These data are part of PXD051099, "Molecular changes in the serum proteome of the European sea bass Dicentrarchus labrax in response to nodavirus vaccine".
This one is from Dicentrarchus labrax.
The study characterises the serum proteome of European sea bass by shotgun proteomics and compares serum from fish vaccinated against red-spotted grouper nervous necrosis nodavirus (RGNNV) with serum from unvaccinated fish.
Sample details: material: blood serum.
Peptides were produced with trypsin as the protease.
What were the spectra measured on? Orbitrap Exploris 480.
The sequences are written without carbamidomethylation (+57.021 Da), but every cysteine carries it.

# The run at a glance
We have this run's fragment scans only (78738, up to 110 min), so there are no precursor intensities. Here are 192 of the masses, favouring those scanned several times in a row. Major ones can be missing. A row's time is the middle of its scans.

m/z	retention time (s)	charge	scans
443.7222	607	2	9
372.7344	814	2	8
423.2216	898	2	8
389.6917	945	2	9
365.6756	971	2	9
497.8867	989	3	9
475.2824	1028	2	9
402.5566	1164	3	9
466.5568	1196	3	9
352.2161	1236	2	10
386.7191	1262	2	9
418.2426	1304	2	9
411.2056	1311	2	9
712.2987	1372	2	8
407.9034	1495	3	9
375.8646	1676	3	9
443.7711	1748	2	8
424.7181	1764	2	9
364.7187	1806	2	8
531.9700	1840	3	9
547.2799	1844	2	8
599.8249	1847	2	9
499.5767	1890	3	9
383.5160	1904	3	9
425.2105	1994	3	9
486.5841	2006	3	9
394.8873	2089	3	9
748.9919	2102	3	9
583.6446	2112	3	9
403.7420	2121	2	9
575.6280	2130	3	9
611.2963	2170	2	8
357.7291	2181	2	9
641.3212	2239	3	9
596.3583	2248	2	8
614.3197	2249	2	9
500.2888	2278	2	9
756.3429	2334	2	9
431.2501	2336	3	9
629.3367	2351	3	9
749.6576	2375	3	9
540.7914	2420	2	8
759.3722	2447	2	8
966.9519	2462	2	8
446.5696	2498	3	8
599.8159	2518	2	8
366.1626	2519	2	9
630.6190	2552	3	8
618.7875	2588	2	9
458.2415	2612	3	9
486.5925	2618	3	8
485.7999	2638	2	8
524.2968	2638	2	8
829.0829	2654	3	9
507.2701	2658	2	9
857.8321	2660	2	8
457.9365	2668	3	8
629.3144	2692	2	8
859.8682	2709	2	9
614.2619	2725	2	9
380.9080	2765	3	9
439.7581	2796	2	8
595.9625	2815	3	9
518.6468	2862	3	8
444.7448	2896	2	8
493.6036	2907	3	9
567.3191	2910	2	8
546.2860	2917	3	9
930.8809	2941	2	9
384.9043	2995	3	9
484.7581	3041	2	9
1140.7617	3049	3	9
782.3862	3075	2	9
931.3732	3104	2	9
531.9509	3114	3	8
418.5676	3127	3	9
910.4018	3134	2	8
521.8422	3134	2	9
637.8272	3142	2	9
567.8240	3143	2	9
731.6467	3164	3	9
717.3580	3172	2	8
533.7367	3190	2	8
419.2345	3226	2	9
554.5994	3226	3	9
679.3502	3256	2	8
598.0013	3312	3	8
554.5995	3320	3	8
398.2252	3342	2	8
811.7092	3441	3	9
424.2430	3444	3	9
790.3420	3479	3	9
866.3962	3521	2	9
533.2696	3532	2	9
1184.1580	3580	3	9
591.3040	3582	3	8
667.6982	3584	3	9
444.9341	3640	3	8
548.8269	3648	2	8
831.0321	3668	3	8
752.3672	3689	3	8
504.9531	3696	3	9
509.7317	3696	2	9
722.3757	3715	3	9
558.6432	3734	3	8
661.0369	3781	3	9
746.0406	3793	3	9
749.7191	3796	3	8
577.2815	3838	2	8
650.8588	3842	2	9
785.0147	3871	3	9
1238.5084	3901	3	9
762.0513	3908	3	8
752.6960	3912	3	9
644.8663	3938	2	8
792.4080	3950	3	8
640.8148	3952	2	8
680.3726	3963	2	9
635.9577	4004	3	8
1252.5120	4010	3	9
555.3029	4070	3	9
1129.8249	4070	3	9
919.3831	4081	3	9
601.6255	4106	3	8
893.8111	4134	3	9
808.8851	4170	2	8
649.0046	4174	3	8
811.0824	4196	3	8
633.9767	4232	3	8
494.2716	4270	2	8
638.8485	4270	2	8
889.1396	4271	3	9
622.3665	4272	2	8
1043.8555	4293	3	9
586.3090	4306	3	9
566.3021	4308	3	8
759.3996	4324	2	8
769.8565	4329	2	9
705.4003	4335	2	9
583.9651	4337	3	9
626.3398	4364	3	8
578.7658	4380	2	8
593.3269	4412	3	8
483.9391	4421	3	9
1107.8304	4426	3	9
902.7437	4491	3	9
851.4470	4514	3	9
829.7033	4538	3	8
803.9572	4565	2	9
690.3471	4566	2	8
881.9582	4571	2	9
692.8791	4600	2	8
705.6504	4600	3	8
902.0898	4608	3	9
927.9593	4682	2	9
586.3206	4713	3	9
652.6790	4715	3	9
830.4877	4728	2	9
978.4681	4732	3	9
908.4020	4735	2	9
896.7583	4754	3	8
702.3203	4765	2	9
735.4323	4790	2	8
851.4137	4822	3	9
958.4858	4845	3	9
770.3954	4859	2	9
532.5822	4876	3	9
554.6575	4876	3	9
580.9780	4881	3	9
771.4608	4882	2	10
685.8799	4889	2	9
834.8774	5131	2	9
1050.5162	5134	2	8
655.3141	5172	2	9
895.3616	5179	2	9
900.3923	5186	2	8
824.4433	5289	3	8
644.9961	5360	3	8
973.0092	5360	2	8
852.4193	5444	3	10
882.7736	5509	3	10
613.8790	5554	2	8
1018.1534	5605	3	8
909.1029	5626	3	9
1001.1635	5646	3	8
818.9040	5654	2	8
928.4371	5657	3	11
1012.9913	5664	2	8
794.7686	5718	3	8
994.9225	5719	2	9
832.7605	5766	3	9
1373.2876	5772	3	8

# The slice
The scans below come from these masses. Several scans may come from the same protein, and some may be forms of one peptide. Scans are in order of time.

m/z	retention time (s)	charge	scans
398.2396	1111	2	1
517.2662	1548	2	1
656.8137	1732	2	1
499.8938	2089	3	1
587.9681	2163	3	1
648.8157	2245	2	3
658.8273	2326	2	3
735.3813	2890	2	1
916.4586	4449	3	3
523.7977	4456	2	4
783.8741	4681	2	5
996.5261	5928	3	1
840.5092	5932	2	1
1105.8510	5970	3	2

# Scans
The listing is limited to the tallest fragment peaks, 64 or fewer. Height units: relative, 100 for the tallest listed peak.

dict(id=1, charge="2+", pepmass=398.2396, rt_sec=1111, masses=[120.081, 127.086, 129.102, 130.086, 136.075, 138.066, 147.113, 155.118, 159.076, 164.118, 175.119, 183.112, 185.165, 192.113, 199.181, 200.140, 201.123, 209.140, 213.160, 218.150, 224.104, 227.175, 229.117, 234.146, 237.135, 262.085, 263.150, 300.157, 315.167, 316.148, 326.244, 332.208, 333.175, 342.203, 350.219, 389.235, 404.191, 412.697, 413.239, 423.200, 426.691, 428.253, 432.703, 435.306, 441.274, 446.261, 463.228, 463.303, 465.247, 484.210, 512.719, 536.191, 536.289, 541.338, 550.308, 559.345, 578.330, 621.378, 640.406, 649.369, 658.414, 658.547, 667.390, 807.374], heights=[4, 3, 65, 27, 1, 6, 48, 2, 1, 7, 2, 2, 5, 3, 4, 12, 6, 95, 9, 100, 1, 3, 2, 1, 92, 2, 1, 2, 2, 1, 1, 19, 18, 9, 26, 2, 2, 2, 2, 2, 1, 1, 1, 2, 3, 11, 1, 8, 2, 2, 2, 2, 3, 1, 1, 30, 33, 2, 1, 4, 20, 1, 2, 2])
Call: HVIIDAK - confident, 99%
Protein: Vitellogenin domain-containing protein (pum2, A0A8C4GTF6)
Assignments: 147.113 is y1, 218.150 is y2, 333.175 is y3, 446.261 is y4, 559.345 is y5, 658.414 is y6, 237.135 is b2, 350.219 is b3, 463.303 is b4, 578.330 is b5, 649.369 is b6, 129.102 is y1-H2O, 130.086 is y1-NH3, 200.140 is y2-H2O, 201.123 is y2-NH3, 315.167 is y3-H2O, 316.148 is y3-NH3, 428.253 is y4-H2O, 541.338 is y5-H2O, 640.406 is y6-H2O, 332.208 is b3-H2O, 209.140 is a2, 435.306 is a4, 389.235 is p-H2O++, 185.165 is int(VI-CO), 199.181 is int(II-CO), 213.160 is int(VI), 227.175 is int(II), 229.117 is int(ID), 300.157 is int(IDA), 326.244 is int(VII), 342.203 is int(IID), 413.239 is int(IIDA), 441.274 is int(VIID)

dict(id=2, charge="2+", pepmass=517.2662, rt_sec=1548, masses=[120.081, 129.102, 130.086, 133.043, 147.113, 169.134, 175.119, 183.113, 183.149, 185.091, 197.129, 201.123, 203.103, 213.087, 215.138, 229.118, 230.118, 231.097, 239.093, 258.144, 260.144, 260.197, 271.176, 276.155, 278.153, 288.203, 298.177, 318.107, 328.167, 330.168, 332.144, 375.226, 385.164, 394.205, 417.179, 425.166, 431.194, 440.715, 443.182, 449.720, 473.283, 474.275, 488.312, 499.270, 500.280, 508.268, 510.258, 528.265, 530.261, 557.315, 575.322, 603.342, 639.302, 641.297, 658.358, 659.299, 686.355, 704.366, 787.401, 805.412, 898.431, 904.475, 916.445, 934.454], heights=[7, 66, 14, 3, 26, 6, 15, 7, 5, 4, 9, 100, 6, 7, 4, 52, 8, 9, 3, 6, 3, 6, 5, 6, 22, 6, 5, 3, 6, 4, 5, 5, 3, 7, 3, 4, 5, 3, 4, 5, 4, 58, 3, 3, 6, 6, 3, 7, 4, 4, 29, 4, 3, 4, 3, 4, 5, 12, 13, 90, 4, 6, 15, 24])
Call: VETETPVMK - confident, 99%
Protein: Vitellogenin domain-containing protein (pum2, A0A8C4GTF6)
Assignments: 147.113 is y1, 278.153 is y2, 474.275 is y4, 575.322 is y5, 704.366 is y6, 805.412 is y7, 934.454 is y8, 229.118 is b2, 330.168 is b3, 129.102 is y1-H2O, 130.086 is y1-NH3, 260.144 is y2-H2O, 557.315 is y5-H2O, 686.355 is y6-H2O, 787.401 is y7-H2O, 394.205 is y7-H2O++, 916.445 is y8-H2O, 639.302 is b6-H2O, 201.123 is a2, 169.134 is int(PV-CO), 197.129 is int(PV), 203.103 is int(ET-CO), 213.087 is int(ET-H2O), 231.097 is int(ET), 298.177 is int(TPV), 328.167 is int(PVM), 332.144 is int(TET)

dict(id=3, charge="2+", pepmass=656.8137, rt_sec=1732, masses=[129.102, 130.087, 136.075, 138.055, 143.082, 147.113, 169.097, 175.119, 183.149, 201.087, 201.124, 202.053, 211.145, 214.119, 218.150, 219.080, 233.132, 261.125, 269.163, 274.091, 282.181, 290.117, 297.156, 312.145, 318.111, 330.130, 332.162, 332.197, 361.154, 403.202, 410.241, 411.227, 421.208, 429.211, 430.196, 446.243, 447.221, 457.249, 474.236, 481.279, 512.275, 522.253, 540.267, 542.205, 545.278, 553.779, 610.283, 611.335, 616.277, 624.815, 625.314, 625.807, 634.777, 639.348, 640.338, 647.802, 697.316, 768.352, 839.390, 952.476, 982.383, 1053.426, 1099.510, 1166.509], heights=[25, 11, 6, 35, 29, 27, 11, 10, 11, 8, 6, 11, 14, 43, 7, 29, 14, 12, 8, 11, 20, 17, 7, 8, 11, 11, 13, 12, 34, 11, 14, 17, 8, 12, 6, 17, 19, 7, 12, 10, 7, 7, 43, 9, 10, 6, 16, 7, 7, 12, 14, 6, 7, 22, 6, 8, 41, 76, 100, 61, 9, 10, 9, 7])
Call: AAAM[Oxidation]LAASYDNAK - confident, 99%
Protein: Vitellogenin domain-containing protein (pum2, A0A8C4GTF6)
Assignments: 147.113 is y1, 218.150 is y2, 332.197 is y3, 447.221 is y4, 610.283 is y5, 697.316 is y6, 768.352 is y7, 839.390 is y8, 952.476 is y9, 1099.510 is y10, 143.082 is b2, 214.119 is b3, 361.154 is b4, 474.236 is b5, 545.278 is b6, 1166.509 is b12, 129.102 is y1-H2O, 130.087 is y1-NH3, 201.124 is y2-NH3, 429.211 is y4-H2O, 430.196 is y4-NH3, 297.156 is b4-CH4SO, 410.241 is b5-CH4SO, 481.279 is b6-CH4SO, 639.348 is b8-CH4SO, 446.243 is a5, 624.815 is p-CH4SO++, 647.802 is p-H2O++, 219.080 is int(AM[Oxidation]), 233.132 is int(M[Oxidation]L-CO), 261.125 is int(M[Oxidation]L), 290.117 is int(AAM[Oxidation]), 332.162 is int(AM[Oxidation]L), 403.202 is int(AAM[Oxidation]L), 136.075 is imm(Y), 625.314 is p-CH4SO++ iso1

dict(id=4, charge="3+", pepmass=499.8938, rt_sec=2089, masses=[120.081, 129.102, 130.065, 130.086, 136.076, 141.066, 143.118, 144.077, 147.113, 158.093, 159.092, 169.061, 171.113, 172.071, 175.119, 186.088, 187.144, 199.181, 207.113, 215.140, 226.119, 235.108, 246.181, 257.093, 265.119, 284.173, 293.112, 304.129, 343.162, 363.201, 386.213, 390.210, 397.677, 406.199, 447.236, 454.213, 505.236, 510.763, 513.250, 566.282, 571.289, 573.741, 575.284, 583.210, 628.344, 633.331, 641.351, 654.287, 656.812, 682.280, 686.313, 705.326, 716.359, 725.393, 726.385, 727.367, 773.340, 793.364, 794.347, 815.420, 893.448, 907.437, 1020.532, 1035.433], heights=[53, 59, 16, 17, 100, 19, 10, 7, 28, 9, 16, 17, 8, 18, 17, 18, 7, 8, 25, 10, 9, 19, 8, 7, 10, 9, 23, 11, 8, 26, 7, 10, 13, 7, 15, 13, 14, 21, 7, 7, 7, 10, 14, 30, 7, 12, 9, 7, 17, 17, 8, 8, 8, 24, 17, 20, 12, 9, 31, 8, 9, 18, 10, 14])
Call: YAVQDFSDDATHK picked at isotope +1 - confident, 99%
Protein: Vitellogenin domain-containing protein (pum2, A0A8C4GTF6)
Assignments: 147.113 is y1, 284.173 is y2, 571.289 is y5, 686.313 is y6, 773.340 is y7, 1035.433 is y9, 235.108 is b2, 129.102 is y1-H2O, 130.086 is y1-NH3, 573.741 is y10-NH3++, 793.364 is b7-H2O, 794.347 is b7-NH3, 207.113 is a2, 343.162 is int(VQD), 120.081 is imm(F), 136.076 is imm(Y)

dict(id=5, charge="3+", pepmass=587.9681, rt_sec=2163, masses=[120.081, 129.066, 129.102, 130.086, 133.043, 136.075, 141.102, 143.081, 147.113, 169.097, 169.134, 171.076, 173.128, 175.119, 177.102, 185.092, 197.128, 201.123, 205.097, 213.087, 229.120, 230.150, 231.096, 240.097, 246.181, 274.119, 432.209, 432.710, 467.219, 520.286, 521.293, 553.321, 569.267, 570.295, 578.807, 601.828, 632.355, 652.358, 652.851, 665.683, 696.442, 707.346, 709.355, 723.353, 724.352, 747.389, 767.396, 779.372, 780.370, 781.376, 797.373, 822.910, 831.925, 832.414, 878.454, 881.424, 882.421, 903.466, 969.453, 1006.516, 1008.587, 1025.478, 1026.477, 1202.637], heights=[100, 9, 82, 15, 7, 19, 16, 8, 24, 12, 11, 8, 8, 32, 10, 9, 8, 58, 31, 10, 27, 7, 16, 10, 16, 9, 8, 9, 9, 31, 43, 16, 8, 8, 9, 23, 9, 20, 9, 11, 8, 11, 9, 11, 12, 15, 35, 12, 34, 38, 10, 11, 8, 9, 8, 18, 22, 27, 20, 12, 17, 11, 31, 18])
Compared with scan 2, the neutral mass is about 728.36 Da heavier. Recurring here: that scan's b2 and y1. Shifted by that mass: scan 2's y2 to 1006.516 (y9 here), y4 to 1202.637 (y11 here).
Call: VETETPVMKN[Deamidated]SVAEVK - confident, 98%
Protein: Vitellogenin domain-containing protein (pum2, A0A8C4GTF6)
Assignments: 147.113 is y1, 246.181 is y2, 632.355 is y6, 747.389 is y7, 1006.516 is y9, 1202.637 is y11, 601.828 is y11++, 652.358 is y12++, 767.396 is y14++, 831.925 is y15++, 229.120 is b2, 129.102 is y1-H2O, 130.086 is y1-NH3, 822.910 is y15-H2O++, 201.123 is a2

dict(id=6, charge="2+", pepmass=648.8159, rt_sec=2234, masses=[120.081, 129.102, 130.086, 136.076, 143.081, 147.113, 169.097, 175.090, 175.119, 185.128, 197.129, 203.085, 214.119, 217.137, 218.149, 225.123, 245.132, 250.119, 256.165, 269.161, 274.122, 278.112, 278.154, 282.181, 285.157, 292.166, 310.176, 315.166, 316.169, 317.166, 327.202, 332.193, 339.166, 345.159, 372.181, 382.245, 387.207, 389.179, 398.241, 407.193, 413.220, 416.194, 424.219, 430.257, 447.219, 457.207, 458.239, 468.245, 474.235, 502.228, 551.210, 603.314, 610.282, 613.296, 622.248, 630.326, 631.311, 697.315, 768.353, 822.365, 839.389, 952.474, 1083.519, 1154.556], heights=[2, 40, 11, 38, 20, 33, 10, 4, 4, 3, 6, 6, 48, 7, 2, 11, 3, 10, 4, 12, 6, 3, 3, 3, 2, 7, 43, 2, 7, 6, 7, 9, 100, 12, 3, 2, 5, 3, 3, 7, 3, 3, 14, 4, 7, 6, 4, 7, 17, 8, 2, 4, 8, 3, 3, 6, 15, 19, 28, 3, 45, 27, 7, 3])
Against scan 3, the neutral mass is about 16.00 Da lighter. Recurring here: that scan's y2, y3, y4, y5, y6, y7, y8 and y9. Moved by the same mass: scan 3's b4 to 345.159, b5 to 458.239, y10 to 1083.519.
Call: AAAMLAASYDNAK - confident, 99%
Protein: Vitellogenin domain-containing protein (pum2, A0A8C4GTF6)
Assignments: 147.113 is y1, 218.149 is y2, 332.193 is y3, 447.219 is y4, 610.282 is y5, 697.315 is y6, 768.353 is y7, 839.389 is y8, 952.474 is y9, 1083.519 is y10, 1154.556 is y11, 613.296 is y12++, 143.081 is b2, 214.119 is b3, 345.159 is b4, 458.239 is b5, 129.102 is y1-H2O, 130.086 is y1-NH3, 315.166 is y3-NH3, 822.365 is y8-NH3, 317.166 is a4, 175.090 is int(AM-CO), 185.128 is int(LA), 203.085 is int(AM), 217.137 is int(ML-CO), 245.132 is int(ML), 256.165 is int(LAA), 274.122 is int(AAM), 316.169 is int(AML), 387.207 is int(AAML), 136.076 is imm(Y)

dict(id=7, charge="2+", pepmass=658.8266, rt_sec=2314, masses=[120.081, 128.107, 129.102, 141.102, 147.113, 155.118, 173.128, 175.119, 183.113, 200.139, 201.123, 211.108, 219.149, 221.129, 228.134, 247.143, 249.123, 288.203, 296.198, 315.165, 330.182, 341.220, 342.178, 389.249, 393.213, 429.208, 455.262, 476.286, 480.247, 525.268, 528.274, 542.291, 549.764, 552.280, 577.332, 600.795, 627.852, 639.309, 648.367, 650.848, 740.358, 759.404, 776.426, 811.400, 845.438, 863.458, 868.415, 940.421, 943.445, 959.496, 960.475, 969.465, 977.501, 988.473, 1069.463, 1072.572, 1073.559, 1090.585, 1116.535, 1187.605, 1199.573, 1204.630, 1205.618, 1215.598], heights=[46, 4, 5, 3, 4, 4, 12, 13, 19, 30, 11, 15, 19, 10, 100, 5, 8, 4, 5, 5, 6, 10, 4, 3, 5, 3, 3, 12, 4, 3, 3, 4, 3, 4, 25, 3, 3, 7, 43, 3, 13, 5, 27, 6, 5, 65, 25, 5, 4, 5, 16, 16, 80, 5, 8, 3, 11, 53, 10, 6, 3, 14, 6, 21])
Call: VTFTGATGSSNFK - confident, 99%
Protein: Vitellogenin domain-containing protein (pum2, A0A8C4GTF6)
Assignments: 147.113 is y1, 639.309 is y6, 740.358 is y7, 811.400 is y8, 868.415 is y9, 969.465 is y10, 1116.535 is y11, 201.123 is b2, 129.102 is y1-H2O, 549.764 is y11-H2O++, 1199.573 is y12-H2O, 183.113 is b2-H2O, 330.182 is b3-H2O, 173.128 is a2, 120.081 is imm(F)
Probable second peptide in the scan: INLNSQATSTLR [z=2] - 175.119 is y1, 228.134 is b2, 288.203 is y2, 341.220 is b3, 389.249 is y3, 455.262 is b4, 476.286 is y4, 542.291 is b5, 577.332 is y5, 648.367 is y6, 776.426 is y7, 863.458 is y8, 977.501 is y9, 1090.585 is y10, 1204.630 is y11

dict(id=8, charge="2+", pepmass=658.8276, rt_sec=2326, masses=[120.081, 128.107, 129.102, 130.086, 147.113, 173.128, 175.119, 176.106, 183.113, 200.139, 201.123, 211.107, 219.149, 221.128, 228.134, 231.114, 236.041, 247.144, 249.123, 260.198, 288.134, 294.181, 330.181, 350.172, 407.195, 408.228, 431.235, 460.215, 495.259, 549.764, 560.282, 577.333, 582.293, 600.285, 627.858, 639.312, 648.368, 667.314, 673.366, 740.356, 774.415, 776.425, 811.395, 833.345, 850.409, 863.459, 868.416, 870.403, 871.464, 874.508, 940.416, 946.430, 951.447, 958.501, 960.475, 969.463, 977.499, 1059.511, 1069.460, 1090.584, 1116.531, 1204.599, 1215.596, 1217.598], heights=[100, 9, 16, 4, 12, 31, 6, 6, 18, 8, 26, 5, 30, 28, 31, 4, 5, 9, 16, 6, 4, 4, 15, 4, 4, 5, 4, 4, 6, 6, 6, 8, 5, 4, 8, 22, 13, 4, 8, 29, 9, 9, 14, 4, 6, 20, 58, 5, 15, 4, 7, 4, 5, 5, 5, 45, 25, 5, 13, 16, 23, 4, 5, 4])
The same precursor as scan 7 and at about the same time. Shared peaks include that scan's b2, y1, y6, y7, y8, y9, y10 and y11.
Call: VTFTGATGSSNFK - confident, 99%
Protein: Vitellogenin domain-containing protein (pum2, A0A8C4GTF6)
Assignments: 147.113 is y1, 294.181 is y2, 408.228 is y3, 495.259 is y4, 582.293 is y5, 639.312 is y6, 740.356 is y7, 811.395 is y8, 868.416 is y9, 969.463 is y10, 1116.531 is y11, 201.123 is b2, 129.102 is y1-H2O, 130.086 is y1-NH3, 850.409 is y9-H2O, 951.447 is y10-H2O, 549.764 is y11-H2O++, 600.285 is y12-H2O++, 183.113 is b2-H2O, 330.181 is b3-H2O, 173.128 is a2, 221.128 is int(TF-CO), 231.114 is int(TF-H2O), 249.123 is int(TF), 350.172 is int(TFT), 407.195 is int(TFTG), 120.081 is imm(F)
Probable second peptide in the scan: INLNSQATSTLR [z=2] - 175.119 is y1, 228.134 is b2, 577.333 is y5, 648.368 is y6, 776.425 is y7, 863.459 is y8, 977.499 is y9, 1090.584 is y10

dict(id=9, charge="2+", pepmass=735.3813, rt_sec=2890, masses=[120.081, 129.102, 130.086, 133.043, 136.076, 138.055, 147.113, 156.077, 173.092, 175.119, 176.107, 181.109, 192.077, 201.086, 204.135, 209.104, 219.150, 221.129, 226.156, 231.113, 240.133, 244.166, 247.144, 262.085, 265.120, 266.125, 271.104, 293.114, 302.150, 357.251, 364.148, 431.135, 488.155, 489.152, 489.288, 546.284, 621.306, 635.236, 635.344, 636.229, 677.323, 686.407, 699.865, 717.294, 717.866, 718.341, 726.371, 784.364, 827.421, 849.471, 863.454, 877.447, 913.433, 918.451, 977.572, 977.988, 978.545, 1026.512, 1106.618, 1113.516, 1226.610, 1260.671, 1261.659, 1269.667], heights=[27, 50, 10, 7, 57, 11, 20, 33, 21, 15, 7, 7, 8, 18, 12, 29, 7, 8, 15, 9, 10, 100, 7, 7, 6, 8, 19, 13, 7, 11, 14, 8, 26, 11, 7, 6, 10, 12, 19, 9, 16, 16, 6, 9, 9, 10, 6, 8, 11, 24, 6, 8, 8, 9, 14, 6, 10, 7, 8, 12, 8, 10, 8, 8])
Call: AEYEKYSIELPK - confident, 99%
Protein: Vitellogenin domain-containing protein (pum2, A0A8C4GTF6)
Assignments: 147.113 is y1, 244.166 is y2, 357.251 is y3, 686.407 is y6, 849.471 is y7, 977.572 is y8, 489.288 is y8++, 1106.618 is y9, 1269.667 is y10, 635.344 is y10++, 699.865 is y11++, 201.086 is b2, 364.148 is b3, 784.364 is b6, 1113.516 is b9, 1226.610 is b10, 129.102 is y1-H2O, 130.086 is y1-NH3, 226.156 is y2-H2O, 173.092 is a2, 726.371 is p-H2O++, 265.120 is int(EY-CO), 293.114 is int(EY), 136.076 is imm(Y)

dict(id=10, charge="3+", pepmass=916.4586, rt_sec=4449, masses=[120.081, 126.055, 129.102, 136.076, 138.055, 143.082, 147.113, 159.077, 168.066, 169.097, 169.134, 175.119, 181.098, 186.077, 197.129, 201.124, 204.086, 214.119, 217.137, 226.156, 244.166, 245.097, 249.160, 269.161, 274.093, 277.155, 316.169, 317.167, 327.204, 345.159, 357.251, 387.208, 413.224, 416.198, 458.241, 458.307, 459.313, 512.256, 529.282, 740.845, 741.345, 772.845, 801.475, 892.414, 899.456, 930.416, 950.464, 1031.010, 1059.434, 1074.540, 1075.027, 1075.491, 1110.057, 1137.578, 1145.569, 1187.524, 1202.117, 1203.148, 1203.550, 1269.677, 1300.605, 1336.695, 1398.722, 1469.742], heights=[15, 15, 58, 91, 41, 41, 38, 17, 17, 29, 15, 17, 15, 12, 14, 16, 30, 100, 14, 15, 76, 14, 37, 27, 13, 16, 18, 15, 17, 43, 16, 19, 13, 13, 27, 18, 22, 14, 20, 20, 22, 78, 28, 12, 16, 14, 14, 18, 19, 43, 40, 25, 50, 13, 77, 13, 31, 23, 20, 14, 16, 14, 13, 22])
Against scan 9, this peptide measures about 1277.61 Da heavier. The peaks in common include that scan's y1, y2, y3 and y10.
Call: AAAMLAASYDNAKAEYEKYSIELPK - confident, 99%
Protein: Vitellogenin domain-containing protein (pum2, A0A8C4GTF6)
Assignments: 147.113 is y1, 244.166 is y2, 357.251 is y3, 1269.677 is y10, 1398.722 is y11, 1469.742 is y12, 1031.010 is y17++, 1074.540 is y18++, 1110.057 is y19++, 1145.569 is y20++, 1202.117 is y21++, 143.082 is b2, 214.119 is b3, 345.159 is b4, 458.241 is b5, 529.282 is b6, 129.102 is y1-H2O, 226.156 is y2-H2O, 317.167 is a4, 159.077 is int(AS), 201.124 is int(SI), 316.169 is int(AML), 387.208 is int(AAML), 136.076 is imm(Y)

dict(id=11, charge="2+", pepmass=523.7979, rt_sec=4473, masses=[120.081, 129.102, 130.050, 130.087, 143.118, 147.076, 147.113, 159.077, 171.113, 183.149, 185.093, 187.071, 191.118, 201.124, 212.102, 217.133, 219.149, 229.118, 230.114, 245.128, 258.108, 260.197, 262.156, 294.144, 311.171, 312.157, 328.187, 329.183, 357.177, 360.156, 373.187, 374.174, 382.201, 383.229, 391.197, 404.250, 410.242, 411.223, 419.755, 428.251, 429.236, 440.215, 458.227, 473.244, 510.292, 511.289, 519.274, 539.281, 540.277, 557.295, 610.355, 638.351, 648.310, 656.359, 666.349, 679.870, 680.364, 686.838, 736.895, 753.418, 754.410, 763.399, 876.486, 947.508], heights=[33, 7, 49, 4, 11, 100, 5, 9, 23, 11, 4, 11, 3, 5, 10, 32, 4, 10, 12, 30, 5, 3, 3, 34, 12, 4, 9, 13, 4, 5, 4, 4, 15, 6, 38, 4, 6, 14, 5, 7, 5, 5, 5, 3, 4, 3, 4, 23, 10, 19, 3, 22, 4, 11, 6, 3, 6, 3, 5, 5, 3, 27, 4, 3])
Call: VALPFDLSGK - confident, 99%
Protein: Vitellogenin domain-containing protein (pum2, A0A8C4GTF6)
Assignments: 147.113 is y1, 404.250 is y4, 519.274 is y5, 666.349 is y6, 763.399 is y7, 382.201 is y7++, 876.486 is y8, 947.508 is y9, 171.113 is b2, 129.102 is y1-H2O, 130.087 is y1-NH3, 143.118 is a2, 120.081 is imm(F)

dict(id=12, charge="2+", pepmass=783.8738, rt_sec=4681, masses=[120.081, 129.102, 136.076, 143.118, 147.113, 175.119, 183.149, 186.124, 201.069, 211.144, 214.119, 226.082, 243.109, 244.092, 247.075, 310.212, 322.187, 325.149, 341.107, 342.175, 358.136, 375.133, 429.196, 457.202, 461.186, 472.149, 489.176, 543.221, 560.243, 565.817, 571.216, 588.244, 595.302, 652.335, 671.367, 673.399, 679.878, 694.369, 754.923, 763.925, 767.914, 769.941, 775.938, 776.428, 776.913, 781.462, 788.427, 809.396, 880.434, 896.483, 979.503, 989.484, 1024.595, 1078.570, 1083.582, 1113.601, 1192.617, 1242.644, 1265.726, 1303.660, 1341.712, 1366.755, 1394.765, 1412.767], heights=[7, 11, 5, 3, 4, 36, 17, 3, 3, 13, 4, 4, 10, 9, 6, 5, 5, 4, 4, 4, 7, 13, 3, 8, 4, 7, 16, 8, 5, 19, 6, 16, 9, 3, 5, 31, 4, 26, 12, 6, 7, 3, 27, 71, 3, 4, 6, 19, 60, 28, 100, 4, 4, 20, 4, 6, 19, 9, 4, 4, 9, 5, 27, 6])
Call: MDQNVVADVCIFR - confident, 99%
Protein: Vitellogenin domain-containing protein (pum2, A0A8C4GTF6)
Assignments: 175.119 is y1, 322.187 is y2, 595.302 is y4, 694.369 is y5, 809.396 is y6, 880.434 is y7, 979.503 is y8, 1078.570 is y9, 1192.617 is y10, 247.075 is b2, 375.133 is b3, 489.176 is b4, 588.244 is b5, 472.149 is b4-NH3, 571.216 is b5-NH3, 186.124 is int(NV-CO), 214.119 is int(NV), 243.109 is int(QN), 244.092 is int(DQ), 342.175 is int(QNV), 358.136 is int(DQN), 457.202 is int(DQNV), 120.081 is imm(F)

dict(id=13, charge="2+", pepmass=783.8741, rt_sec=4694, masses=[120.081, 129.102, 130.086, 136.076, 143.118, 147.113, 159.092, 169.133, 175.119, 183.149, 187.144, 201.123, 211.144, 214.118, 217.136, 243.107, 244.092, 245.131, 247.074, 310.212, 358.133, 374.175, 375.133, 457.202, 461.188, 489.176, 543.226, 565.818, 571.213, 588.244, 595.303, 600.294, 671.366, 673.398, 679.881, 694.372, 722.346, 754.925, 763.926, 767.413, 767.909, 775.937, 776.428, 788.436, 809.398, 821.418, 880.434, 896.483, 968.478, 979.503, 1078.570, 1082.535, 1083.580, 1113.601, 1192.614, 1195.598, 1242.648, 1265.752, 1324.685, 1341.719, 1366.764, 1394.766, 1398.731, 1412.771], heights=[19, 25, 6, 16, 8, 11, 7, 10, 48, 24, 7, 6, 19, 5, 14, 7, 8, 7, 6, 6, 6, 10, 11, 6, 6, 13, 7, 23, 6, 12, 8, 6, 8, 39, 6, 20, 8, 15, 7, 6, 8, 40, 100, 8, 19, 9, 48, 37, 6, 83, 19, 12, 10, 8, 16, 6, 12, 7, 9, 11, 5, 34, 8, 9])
Same precursor as scan 12 and at about the same time. The peaks in common include scan 12's y1, y4, y5, y6, y7, y8, y9 and y10.
Call: MDQNVVADVCIFR - confident, 99%
Protein: Vitellogenin domain-containing protein (pum2, A0A8C4GTF6)
Assignments: 175.119 is y1, 595.303 is y4, 694.372 is y5, 809.398 is y6, 880.434 is y7, 979.503 is y8, 1078.570 is y9, 1192.614 is y10, 247.074 is b2, 375.133 is b3, 489.176 is b4, 588.244 is b5, 571.213 is b5-NH3, 358.133 is int(DQN), 457.202 is int(DQNV), 120.081 is imm(F)

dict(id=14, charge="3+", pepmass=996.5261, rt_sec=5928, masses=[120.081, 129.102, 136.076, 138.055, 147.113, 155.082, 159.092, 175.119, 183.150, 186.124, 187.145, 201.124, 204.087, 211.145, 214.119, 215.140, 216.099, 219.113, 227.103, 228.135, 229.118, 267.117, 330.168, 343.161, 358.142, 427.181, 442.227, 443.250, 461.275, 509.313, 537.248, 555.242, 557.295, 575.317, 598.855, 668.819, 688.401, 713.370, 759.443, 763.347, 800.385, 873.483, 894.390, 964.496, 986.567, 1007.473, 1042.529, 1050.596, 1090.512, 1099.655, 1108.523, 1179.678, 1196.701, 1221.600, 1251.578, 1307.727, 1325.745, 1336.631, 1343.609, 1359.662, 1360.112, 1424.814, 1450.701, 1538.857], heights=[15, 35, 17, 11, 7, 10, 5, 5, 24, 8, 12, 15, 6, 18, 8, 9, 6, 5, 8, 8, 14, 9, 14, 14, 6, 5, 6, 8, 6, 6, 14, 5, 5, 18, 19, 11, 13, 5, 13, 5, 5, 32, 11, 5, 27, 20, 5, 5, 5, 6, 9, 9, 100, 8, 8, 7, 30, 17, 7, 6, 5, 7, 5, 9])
Call: YMKNPEMITIDINVEPIINAINTNVK - confident, 99%
Protein: Vitellogenin domain-containing protein (pum2, A0A8C4GTF6)
Assignments: 147.113 is y1, 461.275 is y4, 575.317 is y5, 688.401 is y6, 759.443 is y7, 873.483 is y8, 986.567 is y9, 1099.655 is y10, 1196.701 is y11, 598.855 is y11++, 1325.745 is y12, 1424.814 is y13, 1538.857 is y14, 537.248 is b4, 763.347 is b6, 894.390 is b7, 1007.473 is b8, 1108.523 is b9, 1221.600 is b10, 1336.631 is b11, 668.819 is b11++, 129.102 is y1-H2O, 1179.678 is y11-NH3, 1307.727 is y12-H2O, 1090.512 is b9-H2O, 267.117 is a2, 183.150 is int(PI-CO), 186.124 is int(NV-CO), 187.145 is int(IT-CO), 201.124 is int(ID-CO), 211.145 is int(PI), 214.119 is int(NV), 215.140 is int(IT), 216.099 is int(NT), 227.103 is int(PE), 228.135 is int(IN), 229.118 is int(ID), 330.168 is int(TID), 343.161 is int(DIN), 358.142 is int(PEM), 443.250 is int(ITID), 509.313 is int(PIINA), 136.076 is imm(Y)

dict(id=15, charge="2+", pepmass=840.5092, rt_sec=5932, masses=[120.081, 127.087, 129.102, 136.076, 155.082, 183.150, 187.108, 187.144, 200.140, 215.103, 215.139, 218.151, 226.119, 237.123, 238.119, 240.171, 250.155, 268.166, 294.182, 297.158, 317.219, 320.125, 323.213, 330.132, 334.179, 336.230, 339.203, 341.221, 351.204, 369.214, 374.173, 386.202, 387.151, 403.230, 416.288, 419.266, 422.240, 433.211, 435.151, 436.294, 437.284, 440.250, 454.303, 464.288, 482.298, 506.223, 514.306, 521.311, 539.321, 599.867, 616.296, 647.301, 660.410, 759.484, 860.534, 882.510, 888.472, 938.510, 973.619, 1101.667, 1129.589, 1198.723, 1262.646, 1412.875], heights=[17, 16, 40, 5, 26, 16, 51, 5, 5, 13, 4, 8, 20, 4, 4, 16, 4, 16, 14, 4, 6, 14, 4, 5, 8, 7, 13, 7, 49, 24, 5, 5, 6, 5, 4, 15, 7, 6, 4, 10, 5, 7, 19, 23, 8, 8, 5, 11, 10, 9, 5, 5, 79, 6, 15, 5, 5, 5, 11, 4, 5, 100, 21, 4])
Call: GPITIPQITVPFVGLK - confident, 99%
Protein: Vitellogenin domain-containing protein (pum2, A0A8C4GTF6)
Assignments: 317.219 is y3, 416.288 is y4, 660.410 is y6, 759.484 is y7, 860.534 is y8, 973.619 is y9, 1101.667 is y10, 1198.723 is y11, 599.867 is y11++, 155.082 is b2, 268.166 is b3, 369.214 is b4, 482.298 is b5, 129.102 is y1-H2O, 250.155 is b3-H2O, 351.204 is b4-H2O, 464.288 is b5-H2O, 127.087 is a2, 240.171 is a3, 341.221 is a4, 454.303 is a5, 187.144 is int(IT-CO), 215.139 is int(IT), 226.119 is int(PQ), 339.203 is int(IPQ), 440.250 is int(TIPQ), 514.306 is int(PFVGL), 539.321 is int(PQITV), 120.081 is imm(F)
Probable second peptide in the scan: DVDGFLVGGASLKPEFIEIMNAKA [z=3] - 215.103 is b2, 218.151 is y2, 330.132 is b3, 387.151 is b4, 403.230 is y4, 647.301 is b6, 1262.646 is y11

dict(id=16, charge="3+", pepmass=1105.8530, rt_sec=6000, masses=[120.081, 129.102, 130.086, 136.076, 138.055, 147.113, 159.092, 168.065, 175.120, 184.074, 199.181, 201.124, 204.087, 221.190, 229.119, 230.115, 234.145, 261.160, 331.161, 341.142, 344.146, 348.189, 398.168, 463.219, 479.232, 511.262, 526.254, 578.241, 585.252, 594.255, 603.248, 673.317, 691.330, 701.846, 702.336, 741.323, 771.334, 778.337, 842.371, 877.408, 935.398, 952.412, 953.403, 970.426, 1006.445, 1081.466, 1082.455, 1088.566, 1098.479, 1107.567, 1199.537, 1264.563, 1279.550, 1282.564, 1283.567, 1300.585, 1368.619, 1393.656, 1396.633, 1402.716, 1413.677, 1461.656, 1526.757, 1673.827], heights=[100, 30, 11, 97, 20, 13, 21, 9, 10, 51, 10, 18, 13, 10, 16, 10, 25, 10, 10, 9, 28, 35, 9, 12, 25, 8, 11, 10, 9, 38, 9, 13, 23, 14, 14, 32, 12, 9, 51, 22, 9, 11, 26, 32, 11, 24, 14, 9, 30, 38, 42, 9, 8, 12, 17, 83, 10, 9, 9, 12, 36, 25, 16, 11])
Call: VEDFSLWEDTGLSYFLITTQQTFDMNSK - confident, 99%
Protein: Vitellogenin domain-containing protein (pum2, A0A8C4GTF6)
Assignments: 147.113 is y1, 234.145 is y2, 348.189 is y3, 479.232 is y4, 594.255 is y5, 741.323 is y6, 842.371 is y7, 970.426 is y8, 1098.479 is y9, 1199.537 is y10, 1300.585 is y11, 1413.677 is y12, 1526.757 is y13, 1673.827 is y14, 229.119 is b2, 344.146 is b3, 578.241 is b5, 691.330 is b6, 877.408 is b7, 1006.445 is b8, 1279.550 is b11, 129.102 is y1-H2O, 130.086 is y1-NH3, 331.161 is y3-NH3, 952.412 is y8-H2O, 953.403 is y8-NH3, 1081.466 is y9-NH3, 1282.564 is y11-H2O, 1283.567 is y11-NH3, 1396.633 is y12-NH3, 673.317 is b6-H2O, 1461.656 is b13-H2O, 201.124 is a2, 230.115 is int(TQ), 261.160 is int(FL), 398.168 is int(SYF), 463.219 is int(DFSL), 120.081 is imm(F), 136.076 is imm(Y), 159.092 is imm(W)

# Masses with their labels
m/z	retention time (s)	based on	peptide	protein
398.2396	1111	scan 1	HVIIDAK	pum2
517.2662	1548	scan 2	VETETPVMK	pum2
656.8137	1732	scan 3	AAAM[Oxidation]LAASYDNAK	pum2
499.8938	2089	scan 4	YAVQDFSDDATHK picked at isotope +1	pum2
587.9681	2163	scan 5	VETETPVMKN[Deamidated]SVAEVK	pum2
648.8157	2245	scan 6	AAAMLAASYDNAK	pum2
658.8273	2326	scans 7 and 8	VTFTGATGSSNFK	pum2
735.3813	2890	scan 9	AEYEKYSIELPK	pum2
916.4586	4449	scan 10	AAAMLAASYDNAKAEYEKYSIELPK	pum2
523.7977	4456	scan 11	VALPFDLSGK	pum2
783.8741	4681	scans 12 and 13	MDQNVVADVCIFR	pum2
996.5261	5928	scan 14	YMKNPEMITIDINVEPIINAINTNVK	pum2
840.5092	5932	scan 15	GPITIPQITVPFVGLK	pum2
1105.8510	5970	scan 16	VEDFSLWEDTGLSYFLITTQQTFDMNSK	pum2

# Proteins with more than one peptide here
- Scans 1, 2, 3, 4, 5, 6, 7, 8, 9, 10, 11, 12, 13, 14, 15 and 16: 13 peptides of Vitellogenin domain-containing protein (pum2, A0A8C4GTF6). These scans cover residues 2376-2388, 2402-2450, 2503-2512, 2573-2588, 2592-2619, 2622-2647 and 2660-2684 of its 3268 residues.